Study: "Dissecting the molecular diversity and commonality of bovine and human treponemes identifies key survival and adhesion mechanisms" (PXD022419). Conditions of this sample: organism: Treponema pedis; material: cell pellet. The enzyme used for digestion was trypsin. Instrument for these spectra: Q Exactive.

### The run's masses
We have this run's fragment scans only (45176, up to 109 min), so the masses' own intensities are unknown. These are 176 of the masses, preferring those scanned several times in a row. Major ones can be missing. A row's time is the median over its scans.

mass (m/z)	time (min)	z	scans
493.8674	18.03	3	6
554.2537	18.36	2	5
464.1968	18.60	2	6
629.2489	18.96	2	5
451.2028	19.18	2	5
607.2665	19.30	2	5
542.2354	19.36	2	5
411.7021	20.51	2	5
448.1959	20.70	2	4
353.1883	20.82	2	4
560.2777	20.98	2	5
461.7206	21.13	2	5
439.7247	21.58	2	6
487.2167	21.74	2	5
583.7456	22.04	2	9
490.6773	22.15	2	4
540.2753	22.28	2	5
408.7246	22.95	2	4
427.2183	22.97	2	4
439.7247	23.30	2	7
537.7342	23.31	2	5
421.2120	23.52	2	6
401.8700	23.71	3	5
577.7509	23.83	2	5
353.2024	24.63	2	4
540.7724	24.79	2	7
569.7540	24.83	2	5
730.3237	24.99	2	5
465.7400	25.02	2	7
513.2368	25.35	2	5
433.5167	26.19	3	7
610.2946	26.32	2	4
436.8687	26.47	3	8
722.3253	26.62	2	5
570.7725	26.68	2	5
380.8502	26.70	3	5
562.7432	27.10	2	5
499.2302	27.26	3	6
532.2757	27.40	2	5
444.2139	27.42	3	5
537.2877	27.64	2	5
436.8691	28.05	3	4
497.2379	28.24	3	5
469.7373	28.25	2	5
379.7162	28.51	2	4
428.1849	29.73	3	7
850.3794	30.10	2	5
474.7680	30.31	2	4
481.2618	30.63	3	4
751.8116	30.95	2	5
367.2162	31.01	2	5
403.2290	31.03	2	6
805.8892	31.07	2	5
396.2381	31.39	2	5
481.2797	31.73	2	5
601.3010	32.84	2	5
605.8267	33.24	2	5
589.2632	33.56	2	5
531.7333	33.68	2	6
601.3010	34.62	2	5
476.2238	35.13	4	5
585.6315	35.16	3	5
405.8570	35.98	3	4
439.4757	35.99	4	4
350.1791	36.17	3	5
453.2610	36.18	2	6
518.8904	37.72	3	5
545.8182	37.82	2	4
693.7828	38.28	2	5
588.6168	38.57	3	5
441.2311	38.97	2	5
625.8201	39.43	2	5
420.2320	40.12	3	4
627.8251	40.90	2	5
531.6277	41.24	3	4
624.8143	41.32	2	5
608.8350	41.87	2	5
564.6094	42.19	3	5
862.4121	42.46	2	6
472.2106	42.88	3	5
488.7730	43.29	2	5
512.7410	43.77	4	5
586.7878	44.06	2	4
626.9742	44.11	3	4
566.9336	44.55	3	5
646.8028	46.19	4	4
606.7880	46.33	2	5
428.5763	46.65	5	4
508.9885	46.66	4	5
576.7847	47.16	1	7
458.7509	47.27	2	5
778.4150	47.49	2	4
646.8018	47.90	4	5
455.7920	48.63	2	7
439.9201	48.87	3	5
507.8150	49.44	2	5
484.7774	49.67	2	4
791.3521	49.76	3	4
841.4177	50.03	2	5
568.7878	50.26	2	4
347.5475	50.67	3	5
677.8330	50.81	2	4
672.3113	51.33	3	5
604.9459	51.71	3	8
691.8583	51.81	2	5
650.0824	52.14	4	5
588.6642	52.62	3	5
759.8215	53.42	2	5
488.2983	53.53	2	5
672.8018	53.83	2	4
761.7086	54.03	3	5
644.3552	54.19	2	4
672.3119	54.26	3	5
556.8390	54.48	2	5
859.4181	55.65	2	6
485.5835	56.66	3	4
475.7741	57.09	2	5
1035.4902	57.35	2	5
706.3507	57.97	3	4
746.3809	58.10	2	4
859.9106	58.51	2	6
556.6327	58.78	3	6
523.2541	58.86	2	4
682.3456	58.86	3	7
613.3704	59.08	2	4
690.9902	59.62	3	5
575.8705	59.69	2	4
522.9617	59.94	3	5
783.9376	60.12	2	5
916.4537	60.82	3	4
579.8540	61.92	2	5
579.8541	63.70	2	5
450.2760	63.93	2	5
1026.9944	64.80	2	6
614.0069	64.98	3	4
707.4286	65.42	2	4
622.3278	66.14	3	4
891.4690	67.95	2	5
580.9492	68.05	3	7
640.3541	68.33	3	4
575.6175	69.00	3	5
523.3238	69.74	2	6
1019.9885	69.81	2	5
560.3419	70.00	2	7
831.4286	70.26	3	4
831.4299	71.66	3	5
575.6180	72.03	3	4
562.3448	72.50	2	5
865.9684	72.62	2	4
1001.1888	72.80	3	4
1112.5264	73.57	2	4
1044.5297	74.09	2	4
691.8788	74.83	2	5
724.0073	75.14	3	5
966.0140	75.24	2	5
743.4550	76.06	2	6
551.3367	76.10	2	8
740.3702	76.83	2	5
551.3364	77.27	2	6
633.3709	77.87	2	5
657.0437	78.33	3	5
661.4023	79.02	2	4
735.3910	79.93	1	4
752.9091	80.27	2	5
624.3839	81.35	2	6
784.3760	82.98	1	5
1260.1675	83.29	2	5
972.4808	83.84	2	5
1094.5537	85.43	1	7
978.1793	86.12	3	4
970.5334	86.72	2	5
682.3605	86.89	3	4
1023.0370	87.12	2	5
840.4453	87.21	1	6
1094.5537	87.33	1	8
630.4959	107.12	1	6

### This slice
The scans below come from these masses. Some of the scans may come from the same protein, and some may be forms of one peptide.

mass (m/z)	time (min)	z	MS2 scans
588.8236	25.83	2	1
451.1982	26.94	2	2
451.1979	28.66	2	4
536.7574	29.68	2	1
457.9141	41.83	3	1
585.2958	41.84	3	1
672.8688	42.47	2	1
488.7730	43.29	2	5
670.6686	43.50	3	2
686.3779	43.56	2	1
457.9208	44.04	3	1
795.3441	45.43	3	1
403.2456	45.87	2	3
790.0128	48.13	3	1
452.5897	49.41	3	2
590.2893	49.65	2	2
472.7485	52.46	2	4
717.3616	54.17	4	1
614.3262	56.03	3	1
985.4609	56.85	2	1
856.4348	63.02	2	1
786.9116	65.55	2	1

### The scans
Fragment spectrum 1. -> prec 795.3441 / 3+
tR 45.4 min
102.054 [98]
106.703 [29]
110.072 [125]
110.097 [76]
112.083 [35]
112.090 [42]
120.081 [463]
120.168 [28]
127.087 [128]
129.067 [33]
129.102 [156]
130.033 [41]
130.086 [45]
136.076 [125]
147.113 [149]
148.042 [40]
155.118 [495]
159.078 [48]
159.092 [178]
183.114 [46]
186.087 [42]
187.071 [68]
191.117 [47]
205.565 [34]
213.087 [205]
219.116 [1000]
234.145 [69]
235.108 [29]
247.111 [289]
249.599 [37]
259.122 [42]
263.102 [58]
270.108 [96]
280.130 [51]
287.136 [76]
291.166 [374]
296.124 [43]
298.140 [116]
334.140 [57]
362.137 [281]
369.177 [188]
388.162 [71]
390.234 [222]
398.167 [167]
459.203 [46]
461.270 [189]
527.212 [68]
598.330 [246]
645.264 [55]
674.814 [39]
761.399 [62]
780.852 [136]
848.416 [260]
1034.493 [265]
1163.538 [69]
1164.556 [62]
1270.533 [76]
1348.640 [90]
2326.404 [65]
Call: M[+15.9949]VDAFDEPDGQEWSYHAVGSK
Conf.: 0.99
Next best: nothing close
Interpreted peaks: imm(E) = 102.054; imm(H) = 110.072; imm(F) = 120.081; y1-H2O = 129.102; y1-NH3 = 130.086; imm(Y) = 136.076; y1 = 147.113; imm(W) = 159.092; b2-CH4SO = 183.114; int(GQ) = 186.087; int(DA) = 187.071; int(PD) = 213.087; a2 = 219.116; y2 = 234.145; int(FD-CO) = 235.108; b2 = 247.111; int(FD) = 263.102; int(PDG) = 270.108; y3 = 291.166; b3-CH4SO = 298.140; a3 = 334.140; b3 = 362.137; b4-CH4SO = 369.177; int(SYH) = 388.162; y4 = 390.234; int(PDGQ) = 398.167; y5 = 461.270; int(PDGQE) = 527.212; y6 = 598.330; y12^2 = 674.814; y7 = 761.399; y14^2 = 780.852; y8 = 848.416; y9 = 1034.493; y10 = 1163.538; y12 = 1348.640

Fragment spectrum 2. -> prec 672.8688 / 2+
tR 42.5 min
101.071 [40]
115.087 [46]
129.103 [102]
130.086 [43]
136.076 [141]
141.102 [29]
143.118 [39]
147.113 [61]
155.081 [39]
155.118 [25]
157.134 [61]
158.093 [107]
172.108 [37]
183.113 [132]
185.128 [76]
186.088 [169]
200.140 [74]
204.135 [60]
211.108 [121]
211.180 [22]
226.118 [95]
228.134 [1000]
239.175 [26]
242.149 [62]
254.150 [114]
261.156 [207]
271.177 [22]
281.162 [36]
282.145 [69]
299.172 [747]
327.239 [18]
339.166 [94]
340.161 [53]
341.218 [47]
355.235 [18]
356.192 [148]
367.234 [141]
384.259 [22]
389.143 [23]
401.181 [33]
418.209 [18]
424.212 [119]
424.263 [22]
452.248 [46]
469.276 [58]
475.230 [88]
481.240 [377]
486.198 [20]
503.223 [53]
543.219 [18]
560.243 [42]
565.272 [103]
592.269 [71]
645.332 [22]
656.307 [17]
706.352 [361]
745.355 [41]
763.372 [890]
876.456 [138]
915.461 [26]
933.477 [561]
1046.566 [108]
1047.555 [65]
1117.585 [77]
Call: INALGIGPQGYGGK
Conf.: 0.99
Next best: nothing close
Interpreted peaks: imm(Q) = 101.071; y1-H2O = 129.103; y1-NH3 = 130.086; imm(Y) = 136.076; y1 = 147.113; int(GP) = 155.081; int(AL-CO) = 157.134; int(NA-CO) = 158.093; int(AL) = 185.128; int(NA) = 186.088; a2 = 200.140; y2 = 204.135; b2-NH3 = 211.108; int(PQ) = 226.118; b2 = 228.134; int(ALG) = 242.149; y3 = 261.156; a3 = 271.177; b3-H2O = 281.162; b3-NH3 = 282.145; b3 = 299.172; int(GPQG) = 340.161; int(LGIG) = 341.218; int(ALGI) = 355.235; int(NALG) = 356.192; b5-NH3 = 452.248; b5 = 469.276; y5 = 481.240; int(PQGYG) = 503.223; int(PQGYGG) = 560.243; y6-NH3 = 592.269; y7 = 706.352; y8 = 763.372; y9 = 876.456; y10 = 933.477; y11 = 1046.566

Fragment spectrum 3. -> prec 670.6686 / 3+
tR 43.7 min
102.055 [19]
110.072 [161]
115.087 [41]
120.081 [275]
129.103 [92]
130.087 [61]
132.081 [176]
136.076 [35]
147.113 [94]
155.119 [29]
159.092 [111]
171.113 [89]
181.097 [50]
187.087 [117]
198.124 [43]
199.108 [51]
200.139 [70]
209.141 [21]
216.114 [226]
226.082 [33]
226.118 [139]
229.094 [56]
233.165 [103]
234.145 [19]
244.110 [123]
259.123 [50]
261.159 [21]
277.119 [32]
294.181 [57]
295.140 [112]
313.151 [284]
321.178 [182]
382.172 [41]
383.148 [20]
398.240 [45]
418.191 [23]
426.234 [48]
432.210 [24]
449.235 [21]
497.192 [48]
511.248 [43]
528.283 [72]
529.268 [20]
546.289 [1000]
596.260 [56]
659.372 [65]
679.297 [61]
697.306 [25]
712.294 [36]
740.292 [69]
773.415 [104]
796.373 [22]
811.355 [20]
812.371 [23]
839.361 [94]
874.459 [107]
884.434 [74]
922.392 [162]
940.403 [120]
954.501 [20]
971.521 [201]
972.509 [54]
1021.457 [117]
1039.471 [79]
Call: GWNNMHVTVPTNIPQSSK
Conf.: 0.99
Next best: nothing close
Interpreted peaks: imm(H) = 110.072; y1-H2O = 129.103; y1-NH3 = 130.087; y1 = 147.113; imm(W) = 159.092; int(PT-CO) = 171.113; int(PT-H2O) = 181.097; int(PQ-CO) = 198.124; int(PT) = 199.108; a2 = 216.114; int(PQ) = 226.118; int(NN) = 229.094; y2 = 234.145; b2 = 244.110; int(PTN-H2O) = 295.140; int(PTN) = 313.151; y3 = 321.178; int(NMH) = 383.148; int(PTNI) = 426.234; y4-NH3 = 432.210; y4 = 449.235; int(NNMH) = 497.192; y5-H2O = 528.283; y5 = 546.289; y6 = 659.372; a6 = 712.294; b6 = 740.292; y7 = 773.415; b7 = 839.361; y8 = 874.459; b8-H2O = 922.392; b8 = 940.403; y9 = 971.521; b9-H2O = 1021.457; b9 = 1039.471

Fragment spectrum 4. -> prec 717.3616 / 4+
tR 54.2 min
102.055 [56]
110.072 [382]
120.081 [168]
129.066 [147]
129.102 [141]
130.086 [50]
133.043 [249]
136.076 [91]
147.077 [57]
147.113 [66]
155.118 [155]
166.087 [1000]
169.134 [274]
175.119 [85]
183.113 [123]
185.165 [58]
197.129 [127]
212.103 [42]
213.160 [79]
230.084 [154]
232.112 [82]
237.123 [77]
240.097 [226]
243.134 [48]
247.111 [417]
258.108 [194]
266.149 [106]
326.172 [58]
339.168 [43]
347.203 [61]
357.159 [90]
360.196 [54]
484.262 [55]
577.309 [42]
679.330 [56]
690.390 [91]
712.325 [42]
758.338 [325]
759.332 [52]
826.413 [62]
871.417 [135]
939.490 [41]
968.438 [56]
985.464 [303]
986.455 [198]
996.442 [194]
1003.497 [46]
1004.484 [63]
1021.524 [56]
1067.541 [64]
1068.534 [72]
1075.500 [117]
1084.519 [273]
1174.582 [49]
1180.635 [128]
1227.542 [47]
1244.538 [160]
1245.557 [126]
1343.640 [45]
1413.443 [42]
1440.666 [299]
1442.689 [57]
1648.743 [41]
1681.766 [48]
Call: VM[+15.9949]IETFPTHIAGLPVC[+57.0215]VNINC[+57.0215]HATR
Conf.: 0.99
Next best: nothing close
Interpreted peaks: imm(E) = 102.055; imm(H) = 110.072; imm(F) = 120.081; imm(C(cam)) = 133.043; y1 = 175.119; b2-CH4SO = 183.113; b2 = 247.111; y3 = 347.203; int(PVC[+57.0215]) = 357.159; b3 = 360.196; y4 = 484.262; int(PTHIAG) = 577.309; y12-NH3^2 = 712.325; y6 = 758.338; y7 = 871.417; y8-NH3 = 968.438; y8 = 985.464; y9 = 1084.519; y10-NH3 = 1227.542; y11 = 1343.640; y12 = 1440.666

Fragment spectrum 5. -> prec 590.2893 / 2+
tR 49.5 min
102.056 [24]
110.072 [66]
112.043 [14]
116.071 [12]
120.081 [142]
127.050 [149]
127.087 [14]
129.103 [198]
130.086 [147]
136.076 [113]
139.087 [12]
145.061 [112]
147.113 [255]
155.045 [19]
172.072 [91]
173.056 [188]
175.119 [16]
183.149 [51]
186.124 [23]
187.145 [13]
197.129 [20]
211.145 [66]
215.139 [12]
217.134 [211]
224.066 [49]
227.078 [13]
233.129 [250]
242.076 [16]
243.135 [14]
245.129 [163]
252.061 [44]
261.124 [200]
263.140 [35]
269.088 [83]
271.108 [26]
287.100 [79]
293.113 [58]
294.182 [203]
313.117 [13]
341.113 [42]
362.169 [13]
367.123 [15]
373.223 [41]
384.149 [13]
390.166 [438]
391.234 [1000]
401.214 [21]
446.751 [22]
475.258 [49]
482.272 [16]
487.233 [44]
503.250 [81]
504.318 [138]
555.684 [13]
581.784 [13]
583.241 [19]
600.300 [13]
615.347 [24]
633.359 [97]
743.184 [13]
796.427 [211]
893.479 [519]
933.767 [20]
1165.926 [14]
Call: DGNPYEIPFK
Conf.: 0.99
Next best: nothing close
Interpreted peaks: imm(E) = 102.056; imm(F) = 120.081; y1-H2O = 129.103; y1-NH3 = 130.086; imm(Y) = 136.076; a2 = 145.061; y1 = 147.113; b2-H2O = 155.045; int(GN) = 172.072; b2 = 173.056; int(IP-CO) = 183.149; int(IP) = 211.145; int(EI-CO) = 215.139; int(PF-CO) = 217.134; int(PY-CO) = 233.129; int(EI) = 243.135; int(PF) = 245.129; int(PY) = 261.124; b3-H2O = 269.088; b3 = 287.100; int(YE) = 293.113; y2 = 294.182; b4-NH3 = 367.123; y3-H2O = 373.223; b4 = 384.149; int(PYE) = 390.166; y3 = 391.234; int(PYEI) = 503.250; y4 = 504.318; int(PYEIP) = 600.300; y5-H2O = 615.347; y5 = 633.359; y6 = 796.427; y7 = 893.479

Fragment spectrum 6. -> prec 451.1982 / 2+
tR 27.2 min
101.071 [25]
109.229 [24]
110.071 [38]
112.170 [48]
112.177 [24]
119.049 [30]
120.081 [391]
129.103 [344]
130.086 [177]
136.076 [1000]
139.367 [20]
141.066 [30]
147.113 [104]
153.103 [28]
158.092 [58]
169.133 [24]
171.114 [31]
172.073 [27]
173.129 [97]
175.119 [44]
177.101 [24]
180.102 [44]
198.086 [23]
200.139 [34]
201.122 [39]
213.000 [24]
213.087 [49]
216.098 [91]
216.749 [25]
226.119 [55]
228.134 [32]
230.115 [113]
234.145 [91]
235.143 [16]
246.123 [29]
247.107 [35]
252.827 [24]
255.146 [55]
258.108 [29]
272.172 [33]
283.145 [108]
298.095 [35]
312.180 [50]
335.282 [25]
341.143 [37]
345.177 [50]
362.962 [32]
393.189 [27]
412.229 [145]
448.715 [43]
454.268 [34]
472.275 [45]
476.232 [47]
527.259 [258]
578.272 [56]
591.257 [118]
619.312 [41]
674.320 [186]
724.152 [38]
Call: YFDGM[+15.9949]PR
Conf.: 0.95
Next best: nothing close
Interpreted peaks: imm(F) = 120.081; imm(Y) = 136.076; y1-NH3 = 158.092; y1 = 175.119; y2-NH3 = 255.146; y2 = 272.172; a2 = 283.145; y4-CH4SO = 412.229; y4 = 476.232; y5-CH4SO = 527.259; y5 = 591.257

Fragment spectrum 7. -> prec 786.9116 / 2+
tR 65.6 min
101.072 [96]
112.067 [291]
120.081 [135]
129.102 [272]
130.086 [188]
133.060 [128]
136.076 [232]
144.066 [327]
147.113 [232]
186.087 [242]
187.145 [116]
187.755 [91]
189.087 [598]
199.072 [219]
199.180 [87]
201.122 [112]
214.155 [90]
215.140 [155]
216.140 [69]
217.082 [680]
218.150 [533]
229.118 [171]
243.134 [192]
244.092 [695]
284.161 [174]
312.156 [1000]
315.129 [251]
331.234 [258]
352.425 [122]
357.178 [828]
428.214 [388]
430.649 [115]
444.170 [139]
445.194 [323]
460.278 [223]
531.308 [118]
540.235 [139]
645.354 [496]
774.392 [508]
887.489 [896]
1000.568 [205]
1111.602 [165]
Call: DTLDQIIENAEIAK
Conf.: 0.99
Next best: nothing close
Interpreted peaks: imm(Q) = 101.072; y1-H2O = 129.102; y1-NH3 = 130.086; y1 = 147.113; int(NA) = 186.087; int(TL-CO) = 187.145; a2 = 189.087; b2-H2O = 199.072; y2-NH3 = 201.122; int(TL) = 215.140; b2 = 217.082; y2 = 218.150; int(LD) = 229.118; int(IE) = 243.134; int(DQ) = 244.092; b3-H2O = 312.156; int(ENA) = 315.129; y3 = 331.234; int(LDQ) = 357.178; int(IENA) = 428.214; int(ENAE) = 444.170; b4 = 445.194; y4 = 460.278; y5 = 531.308; y6 = 645.354; y7 = 774.392; y8 = 887.489; y9 = 1000.568; y10-NH3 = 1111.602

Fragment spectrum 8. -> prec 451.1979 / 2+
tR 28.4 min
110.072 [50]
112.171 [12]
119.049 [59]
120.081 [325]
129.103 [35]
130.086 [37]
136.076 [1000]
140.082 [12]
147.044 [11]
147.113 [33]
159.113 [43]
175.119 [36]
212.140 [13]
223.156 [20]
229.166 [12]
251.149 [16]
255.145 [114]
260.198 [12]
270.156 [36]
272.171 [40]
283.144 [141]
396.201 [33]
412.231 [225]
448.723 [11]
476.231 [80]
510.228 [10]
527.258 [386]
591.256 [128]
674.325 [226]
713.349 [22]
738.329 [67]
The same precursor as scan 6. Shared peaks include scan 6's y1, y2, y4 and y5.
Call: YFDGM[+15.9949]PR
Conf.: 0.99
Next best: nothing close
Interpreted peaks: imm(F) = 120.081; imm(Y) = 136.076; y1 = 175.119; y2-NH3 = 255.145; y2 = 272.171; a2 = 283.144; y4-CH4SO = 412.231; y4 = 476.231; y5-CH4SO = 527.258; y5 = 591.256; y6-CH4SO = 674.325; y6 = 738.329

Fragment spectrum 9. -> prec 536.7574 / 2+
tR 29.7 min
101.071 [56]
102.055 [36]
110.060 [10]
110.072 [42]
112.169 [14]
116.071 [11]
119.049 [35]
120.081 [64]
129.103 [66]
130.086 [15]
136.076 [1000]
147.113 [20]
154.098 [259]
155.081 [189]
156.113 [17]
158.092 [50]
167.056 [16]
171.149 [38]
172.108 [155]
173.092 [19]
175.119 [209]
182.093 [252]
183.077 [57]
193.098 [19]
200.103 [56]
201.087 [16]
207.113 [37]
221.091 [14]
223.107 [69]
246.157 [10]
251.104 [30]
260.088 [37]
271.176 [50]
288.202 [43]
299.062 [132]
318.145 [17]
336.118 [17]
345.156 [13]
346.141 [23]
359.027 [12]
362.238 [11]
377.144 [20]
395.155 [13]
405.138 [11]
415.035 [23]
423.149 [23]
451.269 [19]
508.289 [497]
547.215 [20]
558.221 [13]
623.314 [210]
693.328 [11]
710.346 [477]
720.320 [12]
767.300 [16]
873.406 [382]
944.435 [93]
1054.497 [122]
Call: QAYSDGYLR
Conf.: 0.99
Next best: nothing close
Interpreted peaks: a1 = 101.071; imm(Y) = 136.076; y1-NH3 = 158.092; a2 = 172.108; y1 = 175.119; b2-H2O = 182.093; b2-NH3 = 183.077; int(GY-CO) = 193.098; b2 = 200.103; int(GY) = 221.091; int(YS-CO) = 223.107; int(YS) = 251.104; int(SDG) = 260.088; y2-NH3 = 271.176; y2 = 288.202; int(DGY) = 336.118; b3-H2O = 345.156; b3-NH3 = 346.141; int(YSDG) = 423.149; y3 = 451.269; y4 = 508.289; b5-H2O = 547.215; y5 = 623.314; y6 = 710.346; b7-H2O = 767.300; y7 = 873.406

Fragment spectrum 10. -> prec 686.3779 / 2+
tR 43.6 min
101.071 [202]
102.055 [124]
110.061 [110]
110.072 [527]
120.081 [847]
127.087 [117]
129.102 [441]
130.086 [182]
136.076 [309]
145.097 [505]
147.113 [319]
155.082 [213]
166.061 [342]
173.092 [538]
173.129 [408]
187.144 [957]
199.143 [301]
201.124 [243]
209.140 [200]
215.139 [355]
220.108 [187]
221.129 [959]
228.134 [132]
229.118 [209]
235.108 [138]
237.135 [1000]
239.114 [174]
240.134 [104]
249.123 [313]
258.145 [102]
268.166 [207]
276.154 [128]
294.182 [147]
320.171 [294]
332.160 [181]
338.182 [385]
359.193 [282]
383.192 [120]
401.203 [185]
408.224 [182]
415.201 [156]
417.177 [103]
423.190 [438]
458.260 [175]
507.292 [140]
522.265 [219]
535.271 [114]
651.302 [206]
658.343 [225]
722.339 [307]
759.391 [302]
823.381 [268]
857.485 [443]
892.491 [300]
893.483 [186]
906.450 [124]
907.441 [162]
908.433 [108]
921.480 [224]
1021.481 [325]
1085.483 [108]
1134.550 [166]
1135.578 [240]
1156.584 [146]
Call: VHTLPM[+15.9949]GLVNFK
Conf.: 0.99
Next best: nothing close
Interpreted peaks: imm(H) = 110.072; imm(F) = 120.081; y1-H2O = 129.102; y1-NH3 = 130.086; y1 = 147.113; a2 = 209.140; b2 = 237.135; y2 = 294.182; b3-H2O = 320.171; b3 = 338.182; y3 = 408.224; int(LPM[+15.9949]G) = 415.201; y4 = 507.292; y8-CH4SO = 857.485; y8 = 921.480
Further peaks fit a co-eluting peptide: ATLDFTAEVM[+15.9949]EK (2+), giving b2 = 173.092; y2 = 276.154; b4 = 401.203; y3 = 423.190; y5 = 651.302; y6 = 722.339; y7 = 823.381; y9 = 1085.483

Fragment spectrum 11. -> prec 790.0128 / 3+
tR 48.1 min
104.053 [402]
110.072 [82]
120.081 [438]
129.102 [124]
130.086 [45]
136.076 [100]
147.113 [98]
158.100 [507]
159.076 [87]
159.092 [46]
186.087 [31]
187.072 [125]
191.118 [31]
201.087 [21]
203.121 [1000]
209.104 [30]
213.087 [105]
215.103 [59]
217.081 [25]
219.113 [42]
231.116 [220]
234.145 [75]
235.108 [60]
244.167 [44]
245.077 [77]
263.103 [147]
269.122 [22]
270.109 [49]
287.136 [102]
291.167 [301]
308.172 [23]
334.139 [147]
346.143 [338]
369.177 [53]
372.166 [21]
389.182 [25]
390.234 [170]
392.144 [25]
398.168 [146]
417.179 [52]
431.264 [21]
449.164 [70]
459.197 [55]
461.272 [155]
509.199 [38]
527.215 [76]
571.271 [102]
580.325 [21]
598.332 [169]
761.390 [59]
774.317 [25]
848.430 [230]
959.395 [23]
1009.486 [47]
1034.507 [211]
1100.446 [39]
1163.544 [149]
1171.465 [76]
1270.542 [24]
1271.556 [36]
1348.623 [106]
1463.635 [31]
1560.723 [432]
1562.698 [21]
Compared with scan 1, the neutral mass is about 15.99 Da lighter. The peaks in common include that scan's y4, y5, y6, y7, y8, y9, y10 and y12. Shifted by that mass: scan 1's b2 to 231.116, b3 to 346.143.
Call: MVDAFDEPDGQEWSYHAVGSK
Conf.: 0.99
Next best: nothing close
Interpreted peaks: imm(M) = 104.053; imm(H) = 110.072; imm(F) = 120.081; y1-H2O = 129.102; y1-NH3 = 130.086; imm(Y) = 136.076; y1 = 147.113; int(DA-CO) = 159.076; imm(W) = 159.092; int(GQ) = 186.087; int(DA) = 187.072; int(AF-CO) = 191.118; a2 = 203.121; int(HA) = 209.104; int(PD) = 213.087; int(VD) = 215.103; int(DE-CO) = 217.081; int(AF) = 219.113; b2 = 231.116; y2 = 234.145; int(FD-CO) = 235.108; int(DE) = 245.077; int(FD) = 263.103; int(PDG) = 270.109; y3 = 291.167; int(HAV) = 308.172; int(DAF) = 334.139; b3 = 346.143; int(YHA) = 372.166; y4 = 390.234; int(FDE) = 392.144; int(PDGQ) = 398.168; b4 = 417.179; int(DAFD) = 449.164; int(SYHA) = 459.197; y5 = 461.272; y6-H2O = 580.325; y6 = 598.332; y7 = 761.390; y8 = 848.430; y9 = 1034.507; y10 = 1163.544; y12 = 1348.623; y14 = 1560.723

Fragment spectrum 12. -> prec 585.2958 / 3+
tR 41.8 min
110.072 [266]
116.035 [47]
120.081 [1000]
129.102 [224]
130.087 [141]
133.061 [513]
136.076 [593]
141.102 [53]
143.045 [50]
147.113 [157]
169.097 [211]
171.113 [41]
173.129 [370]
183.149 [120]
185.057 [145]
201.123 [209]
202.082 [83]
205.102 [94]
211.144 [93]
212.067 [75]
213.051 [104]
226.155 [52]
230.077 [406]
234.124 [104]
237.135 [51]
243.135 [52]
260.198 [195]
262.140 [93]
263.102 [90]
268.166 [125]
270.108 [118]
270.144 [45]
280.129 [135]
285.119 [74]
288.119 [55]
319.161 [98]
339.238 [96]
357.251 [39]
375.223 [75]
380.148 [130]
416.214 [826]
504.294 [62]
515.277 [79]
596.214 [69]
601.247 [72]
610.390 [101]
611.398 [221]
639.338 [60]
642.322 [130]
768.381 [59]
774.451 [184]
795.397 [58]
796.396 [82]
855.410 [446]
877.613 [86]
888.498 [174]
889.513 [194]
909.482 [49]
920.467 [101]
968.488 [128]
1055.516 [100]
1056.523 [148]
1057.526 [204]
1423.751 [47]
Call: DNTPAVVHYEIVPGDK
Conf.: 0.99
Next best: nothing close
Interpreted peaks: imm(H) = 110.072; y1-H2O = 129.102; y1-NH3 = 130.087; imm(Y) = 136.076; y1 = 147.113; a2 = 202.082; b2-H2O = 212.067; b2-NH3 = 213.051; b2 = 230.077; y2 = 262.140; int(PAV) = 268.166; int(PGD) = 270.108; int(TPA) = 270.144; y3 = 319.161; y4 = 416.214; int(PAVVH) = 504.294; y5 = 515.277; y8 = 920.467; y9 = 1057.526; y13 = 1423.751
Further peaks fit a co-eluting peptide: LSISETYDLK (2+), giving b2 = 201.123; y2 = 260.198; y3 = 375.223; y5 = 639.338; y6 = 768.381; y7 = 855.410; y8 = 968.488

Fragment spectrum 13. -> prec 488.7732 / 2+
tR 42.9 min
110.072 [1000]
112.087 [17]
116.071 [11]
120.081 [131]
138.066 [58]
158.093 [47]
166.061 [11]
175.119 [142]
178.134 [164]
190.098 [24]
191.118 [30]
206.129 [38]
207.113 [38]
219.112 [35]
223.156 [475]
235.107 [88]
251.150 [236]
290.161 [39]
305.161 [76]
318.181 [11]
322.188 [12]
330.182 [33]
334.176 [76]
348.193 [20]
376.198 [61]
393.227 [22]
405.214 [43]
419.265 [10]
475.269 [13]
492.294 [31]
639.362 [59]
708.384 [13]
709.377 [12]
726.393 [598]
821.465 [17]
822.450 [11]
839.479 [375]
Call: HLSFVAFR
Conf.: 0.99
Next best: nothing close
Interpreted peaks: imm(H) = 110.072; imm(R-NH3) = 112.087; imm(F) = 120.081; y1-NH3 = 158.093; y1 = 175.119; int(AF-CO) = 191.118; int(SF-CO) = 207.113; int(AF) = 219.112; a2 = 223.156; int(SF) = 235.107; b2 = 251.150; y2-NH3 = 305.161; int(FVA) = 318.181; y2 = 322.188; int(LSF-H2O) = 330.182; int(SFV) = 334.176; int(LSF) = 348.193; y3-NH3 = 376.198; y3 = 393.227; int(SFVA) = 405.214; y4-NH3 = 475.269; y4 = 492.294; y5 = 639.362; y6-H2O = 708.384; y6 = 726.393; y7-H2O = 821.465; y7-NH3 = 822.450; y7 = 839.479

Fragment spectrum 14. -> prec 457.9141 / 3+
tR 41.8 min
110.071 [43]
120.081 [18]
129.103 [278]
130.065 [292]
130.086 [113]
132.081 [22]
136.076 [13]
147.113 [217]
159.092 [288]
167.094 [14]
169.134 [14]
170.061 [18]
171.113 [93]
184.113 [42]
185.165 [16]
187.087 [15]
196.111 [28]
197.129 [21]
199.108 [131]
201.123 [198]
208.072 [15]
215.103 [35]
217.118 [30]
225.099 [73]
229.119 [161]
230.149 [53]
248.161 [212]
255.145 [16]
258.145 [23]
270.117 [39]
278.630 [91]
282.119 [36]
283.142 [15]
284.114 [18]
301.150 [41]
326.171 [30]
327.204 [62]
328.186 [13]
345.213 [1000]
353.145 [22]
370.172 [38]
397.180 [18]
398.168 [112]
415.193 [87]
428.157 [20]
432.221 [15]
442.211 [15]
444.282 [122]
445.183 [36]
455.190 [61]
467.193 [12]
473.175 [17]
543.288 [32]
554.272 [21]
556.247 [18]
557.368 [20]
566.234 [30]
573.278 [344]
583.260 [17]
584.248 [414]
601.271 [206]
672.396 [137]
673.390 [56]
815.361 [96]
Call: KGDNWVDIVPTK
Conf.: 0.99
Next best: nothing close
Interpreted peaks: y1-H2O = 129.103; y1-NH3 = 130.086; y1 = 147.113; imm(W) = 159.092; int(VP-CO) = 169.134; int(PT-CO) = 171.113; int(VP) = 197.129; int(PT) = 199.108; int(DI-CO) = 201.123; int(VD) = 215.103; int(DI) = 229.119; y2-H2O = 230.149; y2 = 248.161; b3-H2O = 283.142; b3 = 301.150; y3-H2O = 327.204; y3-NH3 = 328.186; y3 = 345.213; b4-H2O = 397.180; b4-NH3 = 398.168; b4 = 415.193; y4 = 444.282; int(GDNW) = 473.175; b10-NH3^2 = 554.272; y5 = 557.368; a5 = 573.278; b5-H2O = 583.260; b5-NH3 = 584.248; b5 = 601.271; y6 = 672.396; b7 = 815.361

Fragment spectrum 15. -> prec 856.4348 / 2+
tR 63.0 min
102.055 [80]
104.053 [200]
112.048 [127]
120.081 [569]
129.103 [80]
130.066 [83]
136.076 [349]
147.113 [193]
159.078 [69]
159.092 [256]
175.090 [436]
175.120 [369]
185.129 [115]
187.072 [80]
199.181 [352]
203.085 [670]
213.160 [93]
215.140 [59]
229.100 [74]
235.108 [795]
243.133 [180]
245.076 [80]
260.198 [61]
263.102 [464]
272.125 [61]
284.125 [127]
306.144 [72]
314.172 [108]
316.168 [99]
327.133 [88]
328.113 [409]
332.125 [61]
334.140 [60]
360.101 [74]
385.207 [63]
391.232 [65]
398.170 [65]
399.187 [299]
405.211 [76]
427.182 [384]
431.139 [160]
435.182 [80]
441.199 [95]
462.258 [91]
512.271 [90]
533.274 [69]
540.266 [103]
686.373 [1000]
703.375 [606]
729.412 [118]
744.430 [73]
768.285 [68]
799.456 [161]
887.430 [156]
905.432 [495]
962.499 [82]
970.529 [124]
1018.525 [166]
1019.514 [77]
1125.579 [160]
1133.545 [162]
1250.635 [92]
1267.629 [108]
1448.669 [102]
Call: MAIEAAYYLPDDVLK
Conf.: 0.99
Next best: nothing close
Interpreted peaks: imm(E) = 102.055; imm(M) = 104.053; y1-H2O = 129.103; imm(Y) = 136.076; y1 = 147.113; a2 = 175.090; b2 = 203.085; y2 = 260.198; int(EAA) = 272.125; int(AAY) = 306.144; int(AIE) = 314.172; b3 = 316.168; int(PDD) = 328.113; int(AIEA) = 385.207; y7-H2O^2 = 391.232; int(AYY) = 398.170; int(PDDV) = 427.182; int(LPDD) = 441.199; int(PDDVL) = 540.266; y6 = 686.373; y7 = 799.456; y9 = 1125.579; y11-NH3 = 1250.635

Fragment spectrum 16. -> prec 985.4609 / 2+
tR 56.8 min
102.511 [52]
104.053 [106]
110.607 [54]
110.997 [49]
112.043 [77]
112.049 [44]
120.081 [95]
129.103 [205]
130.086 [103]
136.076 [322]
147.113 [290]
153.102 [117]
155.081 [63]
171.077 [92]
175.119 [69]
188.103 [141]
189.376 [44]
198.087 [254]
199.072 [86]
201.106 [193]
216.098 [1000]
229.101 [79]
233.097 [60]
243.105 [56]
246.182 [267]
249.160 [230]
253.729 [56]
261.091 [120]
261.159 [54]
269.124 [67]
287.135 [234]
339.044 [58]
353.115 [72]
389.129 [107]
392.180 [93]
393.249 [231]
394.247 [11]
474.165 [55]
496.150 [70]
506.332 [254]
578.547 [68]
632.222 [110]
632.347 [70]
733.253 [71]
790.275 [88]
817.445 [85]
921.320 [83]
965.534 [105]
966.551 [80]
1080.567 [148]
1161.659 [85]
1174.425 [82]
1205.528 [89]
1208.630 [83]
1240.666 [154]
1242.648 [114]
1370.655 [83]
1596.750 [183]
Call: NTASPMC[+57.0215]QDTGMAVLFVK
Conf.: 0.99
Next best: nothing close
Interpreted peaks: imm(M) = 104.053; imm(F) = 120.081; y1-H2O = 129.103; y1-NH3 = 130.086; y1 = 147.113; a2 = 188.103; b2-H2O = 198.087; b2-NH3 = 199.072; int(PM-CO) = 201.106; b2 = 216.098; int(PM) = 229.101; y2 = 246.182; int(LF) = 261.159; b3-H2O = 269.124; b3 = 287.135; int(PMC[+57.0215]) = 389.129; y3 = 393.249; y4 = 506.332; y9 = 965.534; y10 = 1080.567; y11 = 1208.630; y14 = 1596.750

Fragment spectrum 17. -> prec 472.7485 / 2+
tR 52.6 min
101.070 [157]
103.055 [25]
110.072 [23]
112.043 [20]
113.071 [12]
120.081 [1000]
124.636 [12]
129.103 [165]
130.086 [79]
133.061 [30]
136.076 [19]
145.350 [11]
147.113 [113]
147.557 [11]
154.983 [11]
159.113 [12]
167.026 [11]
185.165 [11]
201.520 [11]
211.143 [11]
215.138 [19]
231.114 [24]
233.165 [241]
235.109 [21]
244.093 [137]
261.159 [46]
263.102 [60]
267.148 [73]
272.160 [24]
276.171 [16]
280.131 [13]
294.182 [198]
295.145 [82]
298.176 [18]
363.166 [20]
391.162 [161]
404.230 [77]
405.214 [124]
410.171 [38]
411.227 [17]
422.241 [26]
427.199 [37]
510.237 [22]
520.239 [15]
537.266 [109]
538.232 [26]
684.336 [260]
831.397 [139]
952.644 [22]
Call: IFFDQFK
Conf.: 0.99
Next best: nothing close
Interpreted peaks: imm(Q) = 101.070; imm(F) = 120.081; y1-H2O = 129.103; y1-NH3 = 130.086; y1 = 147.113; a2 = 233.165; int(FD-CO) = 235.109; int(DQ) = 244.093; b2 = 261.159; int(FD) = 263.102; int(FF-CO) = 267.148; y2-H2O = 276.171; y2 = 294.182; int(FF) = 295.145; int(FDQ) = 391.162; y3-H2O = 404.230; y3-NH3 = 405.214; int(FFD) = 410.171; y3 = 422.241; y4-NH3 = 520.239; y4 = 537.266; int(FFDQ) = 538.232; y5 = 684.336; y6 = 831.397

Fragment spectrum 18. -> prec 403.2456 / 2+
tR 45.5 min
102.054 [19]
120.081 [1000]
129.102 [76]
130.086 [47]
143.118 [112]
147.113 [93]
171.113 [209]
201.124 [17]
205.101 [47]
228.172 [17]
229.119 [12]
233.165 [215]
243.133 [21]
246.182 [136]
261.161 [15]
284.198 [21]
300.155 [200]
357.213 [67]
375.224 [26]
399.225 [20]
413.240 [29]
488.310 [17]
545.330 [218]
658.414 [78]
Call: FLGLEVK
Conf.: 0.99
Next best: nothing close
Interpreted peaks: imm(E) = 102.054; imm(F) = 120.081; y1-H2O = 129.102; y1-NH3 = 130.086; int(LG-CO) = 143.118; y1 = 147.113; int(LG) = 171.113; int(EV-CO) = 201.124; y2-H2O = 228.172; int(EV) = 229.119; a2 = 233.165; int(LE) = 243.133; y2 = 246.182; b2 = 261.161; int(LGL) = 284.198; int(GLE) = 300.155; y3-H2O = 357.213; y3 = 375.224; int(GLEV) = 399.225; int(LGLE) = 413.240; y4 = 488.310; y5 = 545.330; y6 = 658.414

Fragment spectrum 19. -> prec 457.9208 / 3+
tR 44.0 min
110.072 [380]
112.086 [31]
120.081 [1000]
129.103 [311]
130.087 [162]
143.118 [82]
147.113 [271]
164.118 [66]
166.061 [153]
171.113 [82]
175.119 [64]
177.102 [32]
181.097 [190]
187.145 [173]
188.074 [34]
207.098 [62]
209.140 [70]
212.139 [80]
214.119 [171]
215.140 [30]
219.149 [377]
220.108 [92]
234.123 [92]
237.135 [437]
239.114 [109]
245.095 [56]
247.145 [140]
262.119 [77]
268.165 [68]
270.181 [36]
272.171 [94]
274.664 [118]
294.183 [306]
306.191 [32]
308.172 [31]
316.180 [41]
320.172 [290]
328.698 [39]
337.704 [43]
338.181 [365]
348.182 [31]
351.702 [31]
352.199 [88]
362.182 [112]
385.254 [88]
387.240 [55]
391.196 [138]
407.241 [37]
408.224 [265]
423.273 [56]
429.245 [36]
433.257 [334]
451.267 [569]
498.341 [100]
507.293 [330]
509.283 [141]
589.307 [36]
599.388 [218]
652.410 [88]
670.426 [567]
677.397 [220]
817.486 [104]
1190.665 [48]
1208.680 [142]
The same neutral mass as scan 10, in a different charge state and at about the same time. Shared peaks include that scan's b2, b3, y1, y2, y3 and y4.
Call: VHTLPM[+15.9949]GLVNFK
Conf.: 0.99
Next best: nothing close
Interpreted peaks: imm(H) = 110.072; imm(F) = 120.081; y1-H2O = 129.103; y1-NH3 = 130.087; int(GL-CO) = 143.118; y1 = 147.113; int(GL) = 171.113; int(TL-CO) = 187.145; a2 = 209.140; int(VN) = 214.119; int(TL) = 215.140; int(NF-CO) = 234.123; b2 = 237.135; int(HT) = 239.114; int(PM[+15.9949]) = 245.095; int(NF) = 262.119; int(GLV) = 270.181; b5^2 = 274.664; y2 = 294.183; b3-H2O = 320.172; b3 = 338.181; b6^2 = 348.182; int(HTL) = 352.199; y3-NH3 = 391.196; y3 = 408.224; a4 = 423.273; b4-H2O = 433.257; b4 = 451.267; y4 = 507.293; y6 = 677.397; y11-CH4SO = 1208.680

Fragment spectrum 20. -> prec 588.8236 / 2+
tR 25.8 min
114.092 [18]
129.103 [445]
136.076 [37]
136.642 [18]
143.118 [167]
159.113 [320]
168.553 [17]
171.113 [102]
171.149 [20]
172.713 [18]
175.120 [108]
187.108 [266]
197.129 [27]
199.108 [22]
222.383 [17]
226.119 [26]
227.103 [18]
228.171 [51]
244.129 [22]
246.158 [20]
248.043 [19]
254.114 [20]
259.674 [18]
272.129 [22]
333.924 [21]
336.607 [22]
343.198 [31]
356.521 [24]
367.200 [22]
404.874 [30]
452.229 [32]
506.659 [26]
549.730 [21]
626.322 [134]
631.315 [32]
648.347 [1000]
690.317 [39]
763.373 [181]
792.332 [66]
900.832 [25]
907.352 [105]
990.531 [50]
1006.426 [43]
Call: SVVKDPVYNR
Conf.: 0.99
Next best: nothing close
Interpreted peaks: imm(Y) = 136.076; a2 = 159.113; y1 = 175.120; b2 = 187.108; int(PV) = 197.129; int(VK) = 228.171; int(KD) = 244.129; int(VKD) = 343.198; y3 = 452.229; y5-NH3 = 631.315; y5 = 648.347; y6 = 763.373; y8 = 990.531

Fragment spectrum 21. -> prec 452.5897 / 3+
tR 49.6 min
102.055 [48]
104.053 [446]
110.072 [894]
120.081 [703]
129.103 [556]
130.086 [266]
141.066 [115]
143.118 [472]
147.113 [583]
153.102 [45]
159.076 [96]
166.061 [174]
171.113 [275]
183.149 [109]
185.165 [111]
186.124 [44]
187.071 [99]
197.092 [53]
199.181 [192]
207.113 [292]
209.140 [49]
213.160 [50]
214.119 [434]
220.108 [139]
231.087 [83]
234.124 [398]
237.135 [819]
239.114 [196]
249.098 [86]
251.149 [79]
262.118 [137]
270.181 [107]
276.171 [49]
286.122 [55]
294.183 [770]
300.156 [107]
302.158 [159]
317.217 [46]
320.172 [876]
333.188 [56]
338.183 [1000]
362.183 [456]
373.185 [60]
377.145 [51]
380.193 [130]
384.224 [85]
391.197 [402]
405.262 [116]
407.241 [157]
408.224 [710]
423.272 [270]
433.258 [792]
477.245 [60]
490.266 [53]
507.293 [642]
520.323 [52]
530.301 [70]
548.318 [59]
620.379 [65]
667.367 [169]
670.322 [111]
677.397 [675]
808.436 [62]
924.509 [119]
Compared with scan 19, this peptide measures about 15.99 Da lighter. Recurring here: scan 19's b2, b3, y1, y2, y3, y4 and y6.
Call: VHTLPMGLVNFK
Conf.: 0.99
Next best: nothing close
Interpreted peaks: imm(M) = 104.053; imm(H) = 110.072; imm(F) = 120.081; y1-H2O = 129.103; y1-NH3 = 130.086; int(GL-CO) = 143.118; y1 = 147.113; int(GL) = 171.113; int(LV-CO) = 185.165; int(VN-CO) = 186.124; a2 = 209.140; int(LV) = 213.160; int(VN) = 214.119; int(NF-CO) = 234.124; b2 = 237.135; int(HT) = 239.114; int(NF) = 262.118; int(GLV) = 270.181; y2-H2O = 276.171; int(PMG) = 286.122; y2 = 294.183; b3-H2O = 320.172; b3 = 338.183; int(GLVN) = 384.224; y3-NH3 = 391.197; y3 = 408.224; b4-H2O = 433.258; y4-NH3 = 490.266; y4 = 507.293; a5 = 520.323; b5 = 548.318; y5 = 620.379; y6 = 677.397; y7 = 808.436

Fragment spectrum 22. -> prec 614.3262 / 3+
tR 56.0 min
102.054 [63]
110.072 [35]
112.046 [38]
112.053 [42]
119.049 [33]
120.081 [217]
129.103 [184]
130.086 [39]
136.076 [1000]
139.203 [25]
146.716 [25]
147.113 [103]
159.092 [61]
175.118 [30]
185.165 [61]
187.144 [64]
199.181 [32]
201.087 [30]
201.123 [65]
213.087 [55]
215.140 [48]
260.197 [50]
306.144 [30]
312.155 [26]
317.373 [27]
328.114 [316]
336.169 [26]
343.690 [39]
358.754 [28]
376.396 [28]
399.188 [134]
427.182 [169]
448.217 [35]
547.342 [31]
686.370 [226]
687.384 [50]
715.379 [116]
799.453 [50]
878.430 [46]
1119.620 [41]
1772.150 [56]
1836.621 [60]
Call: KMAIEAAYYLPDDVLK with an M+1 precursor
Conf.: 0.90
Next best: nothing close
Interpreted peaks: imm(E) = 102.054; y1-H2O = 129.103; y1-NH3 = 130.086; imm(Y) = 136.076; y1 = 147.113; int(EA) = 201.087; int(PD) = 213.087; y2 = 260.197; int(AAY) = 306.144; int(PDD) = 328.114; y6^2 = 343.690; int(PDDV) = 427.182; y6 = 686.370; a7 = 687.384; b7 = 715.379; y7 = 799.453; b8 = 878.430

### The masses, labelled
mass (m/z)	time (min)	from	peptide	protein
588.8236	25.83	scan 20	SVVKDPVYNR	Fumarate hydratase (S6A161)
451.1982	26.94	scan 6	YFDGM[+15.9949]PR	Flagellar filament outer layer protein FlaA (S6A958)
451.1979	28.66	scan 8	YFDGM[+15.9949]PR	Flagellar filament outer layer protein FlaA (S6A958)
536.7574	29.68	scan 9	QAYSDGYLR	Fumarate hydratase (S6A161)
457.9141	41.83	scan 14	KGDNWVDIVPTK	Flagellar filament outer layer protein FlaA (S6A958)
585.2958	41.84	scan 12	DNTPAVVHYEIVPGDK	Fumarate hydratase (S6A161)
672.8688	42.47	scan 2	INALGIGPQGYGGK	Fumarate hydratase (S6A161)
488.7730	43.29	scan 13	HLSFVAFR	Flagellar filament outer layer protein FlaA (S6A958)
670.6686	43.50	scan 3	GWNNMHVTVPTNIPQSSK	Flagellar filament outer layer protein FlaA (S6A958)
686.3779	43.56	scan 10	VHTLPM[+15.9949]GLVNFK	Flagellar filament outer layer protein FlaA (S6A958)
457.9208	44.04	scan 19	VHTLPM[+15.9949]GLVNFK	Flagellar filament outer layer protein FlaA (S6A958)
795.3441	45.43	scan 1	M[+15.9949]VDAFDEPDGQEWSYHAVGSK	Flagellar filament outer layer protein FlaA (S6A958)
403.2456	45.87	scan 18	FLGLEVK	Flagellar filament outer layer protein FlaA (S6A958)
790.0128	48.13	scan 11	MVDAFDEPDGQEWSYHAVGSK	Flagellar filament outer layer protein FlaA (S6A958)
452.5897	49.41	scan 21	VHTLPMGLVNFK	Flagellar filament outer layer protein FlaA (S6A958)
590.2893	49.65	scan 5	DGNPYEIPFK	Flagellar filament outer layer protein FlaA (S6A958)
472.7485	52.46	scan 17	IFFDQFK	Flagellar filament outer layer protein FlaA (S6A958)
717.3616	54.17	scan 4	VM[+15.9949]IETFPTHIAGLPVC[+57.0215]VNINC[+57.0215]HATR	Fumarate hydratase (S6A161)
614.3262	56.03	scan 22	KMAIEAAYYLPDDVLK with an M+1 precursor	Fumarate hydratase (S6A161)
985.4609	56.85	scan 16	NTASPMC[+57.0215]QDTGMAVLFVK	Fumarate hydratase (S6A161)
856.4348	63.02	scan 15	MAIEAAYYLPDDVLK	Fumarate hydratase (S6A161)
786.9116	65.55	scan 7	DTLDQIIENAEIAK	Fumarate hydratase (S6A161)

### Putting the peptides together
- Scans 1, 3, 5, 6, 8, 10, 11, 13, 14, 17, 18, 19 and 21: 9 peptides of Flagellar filament outer layer protein FlaA (TPE_2527, S6A958, Treponema pedis). These scans cover residues 1-21, 32-38, 52-58, 62-83, 113-142, 149-156 and 170-176 of its 214 residues.
- Scans 2, 4, 7, 9, 12, 15, 16, 20 and 22: 9 peptides of Fumarate hydratase (TPE_2044, S6A161, Treponema pedis). These scans cover residues 15-30, 46-77, 99-107, 109-118, 123-138, 232-245 and 251-275 of its 281 residues.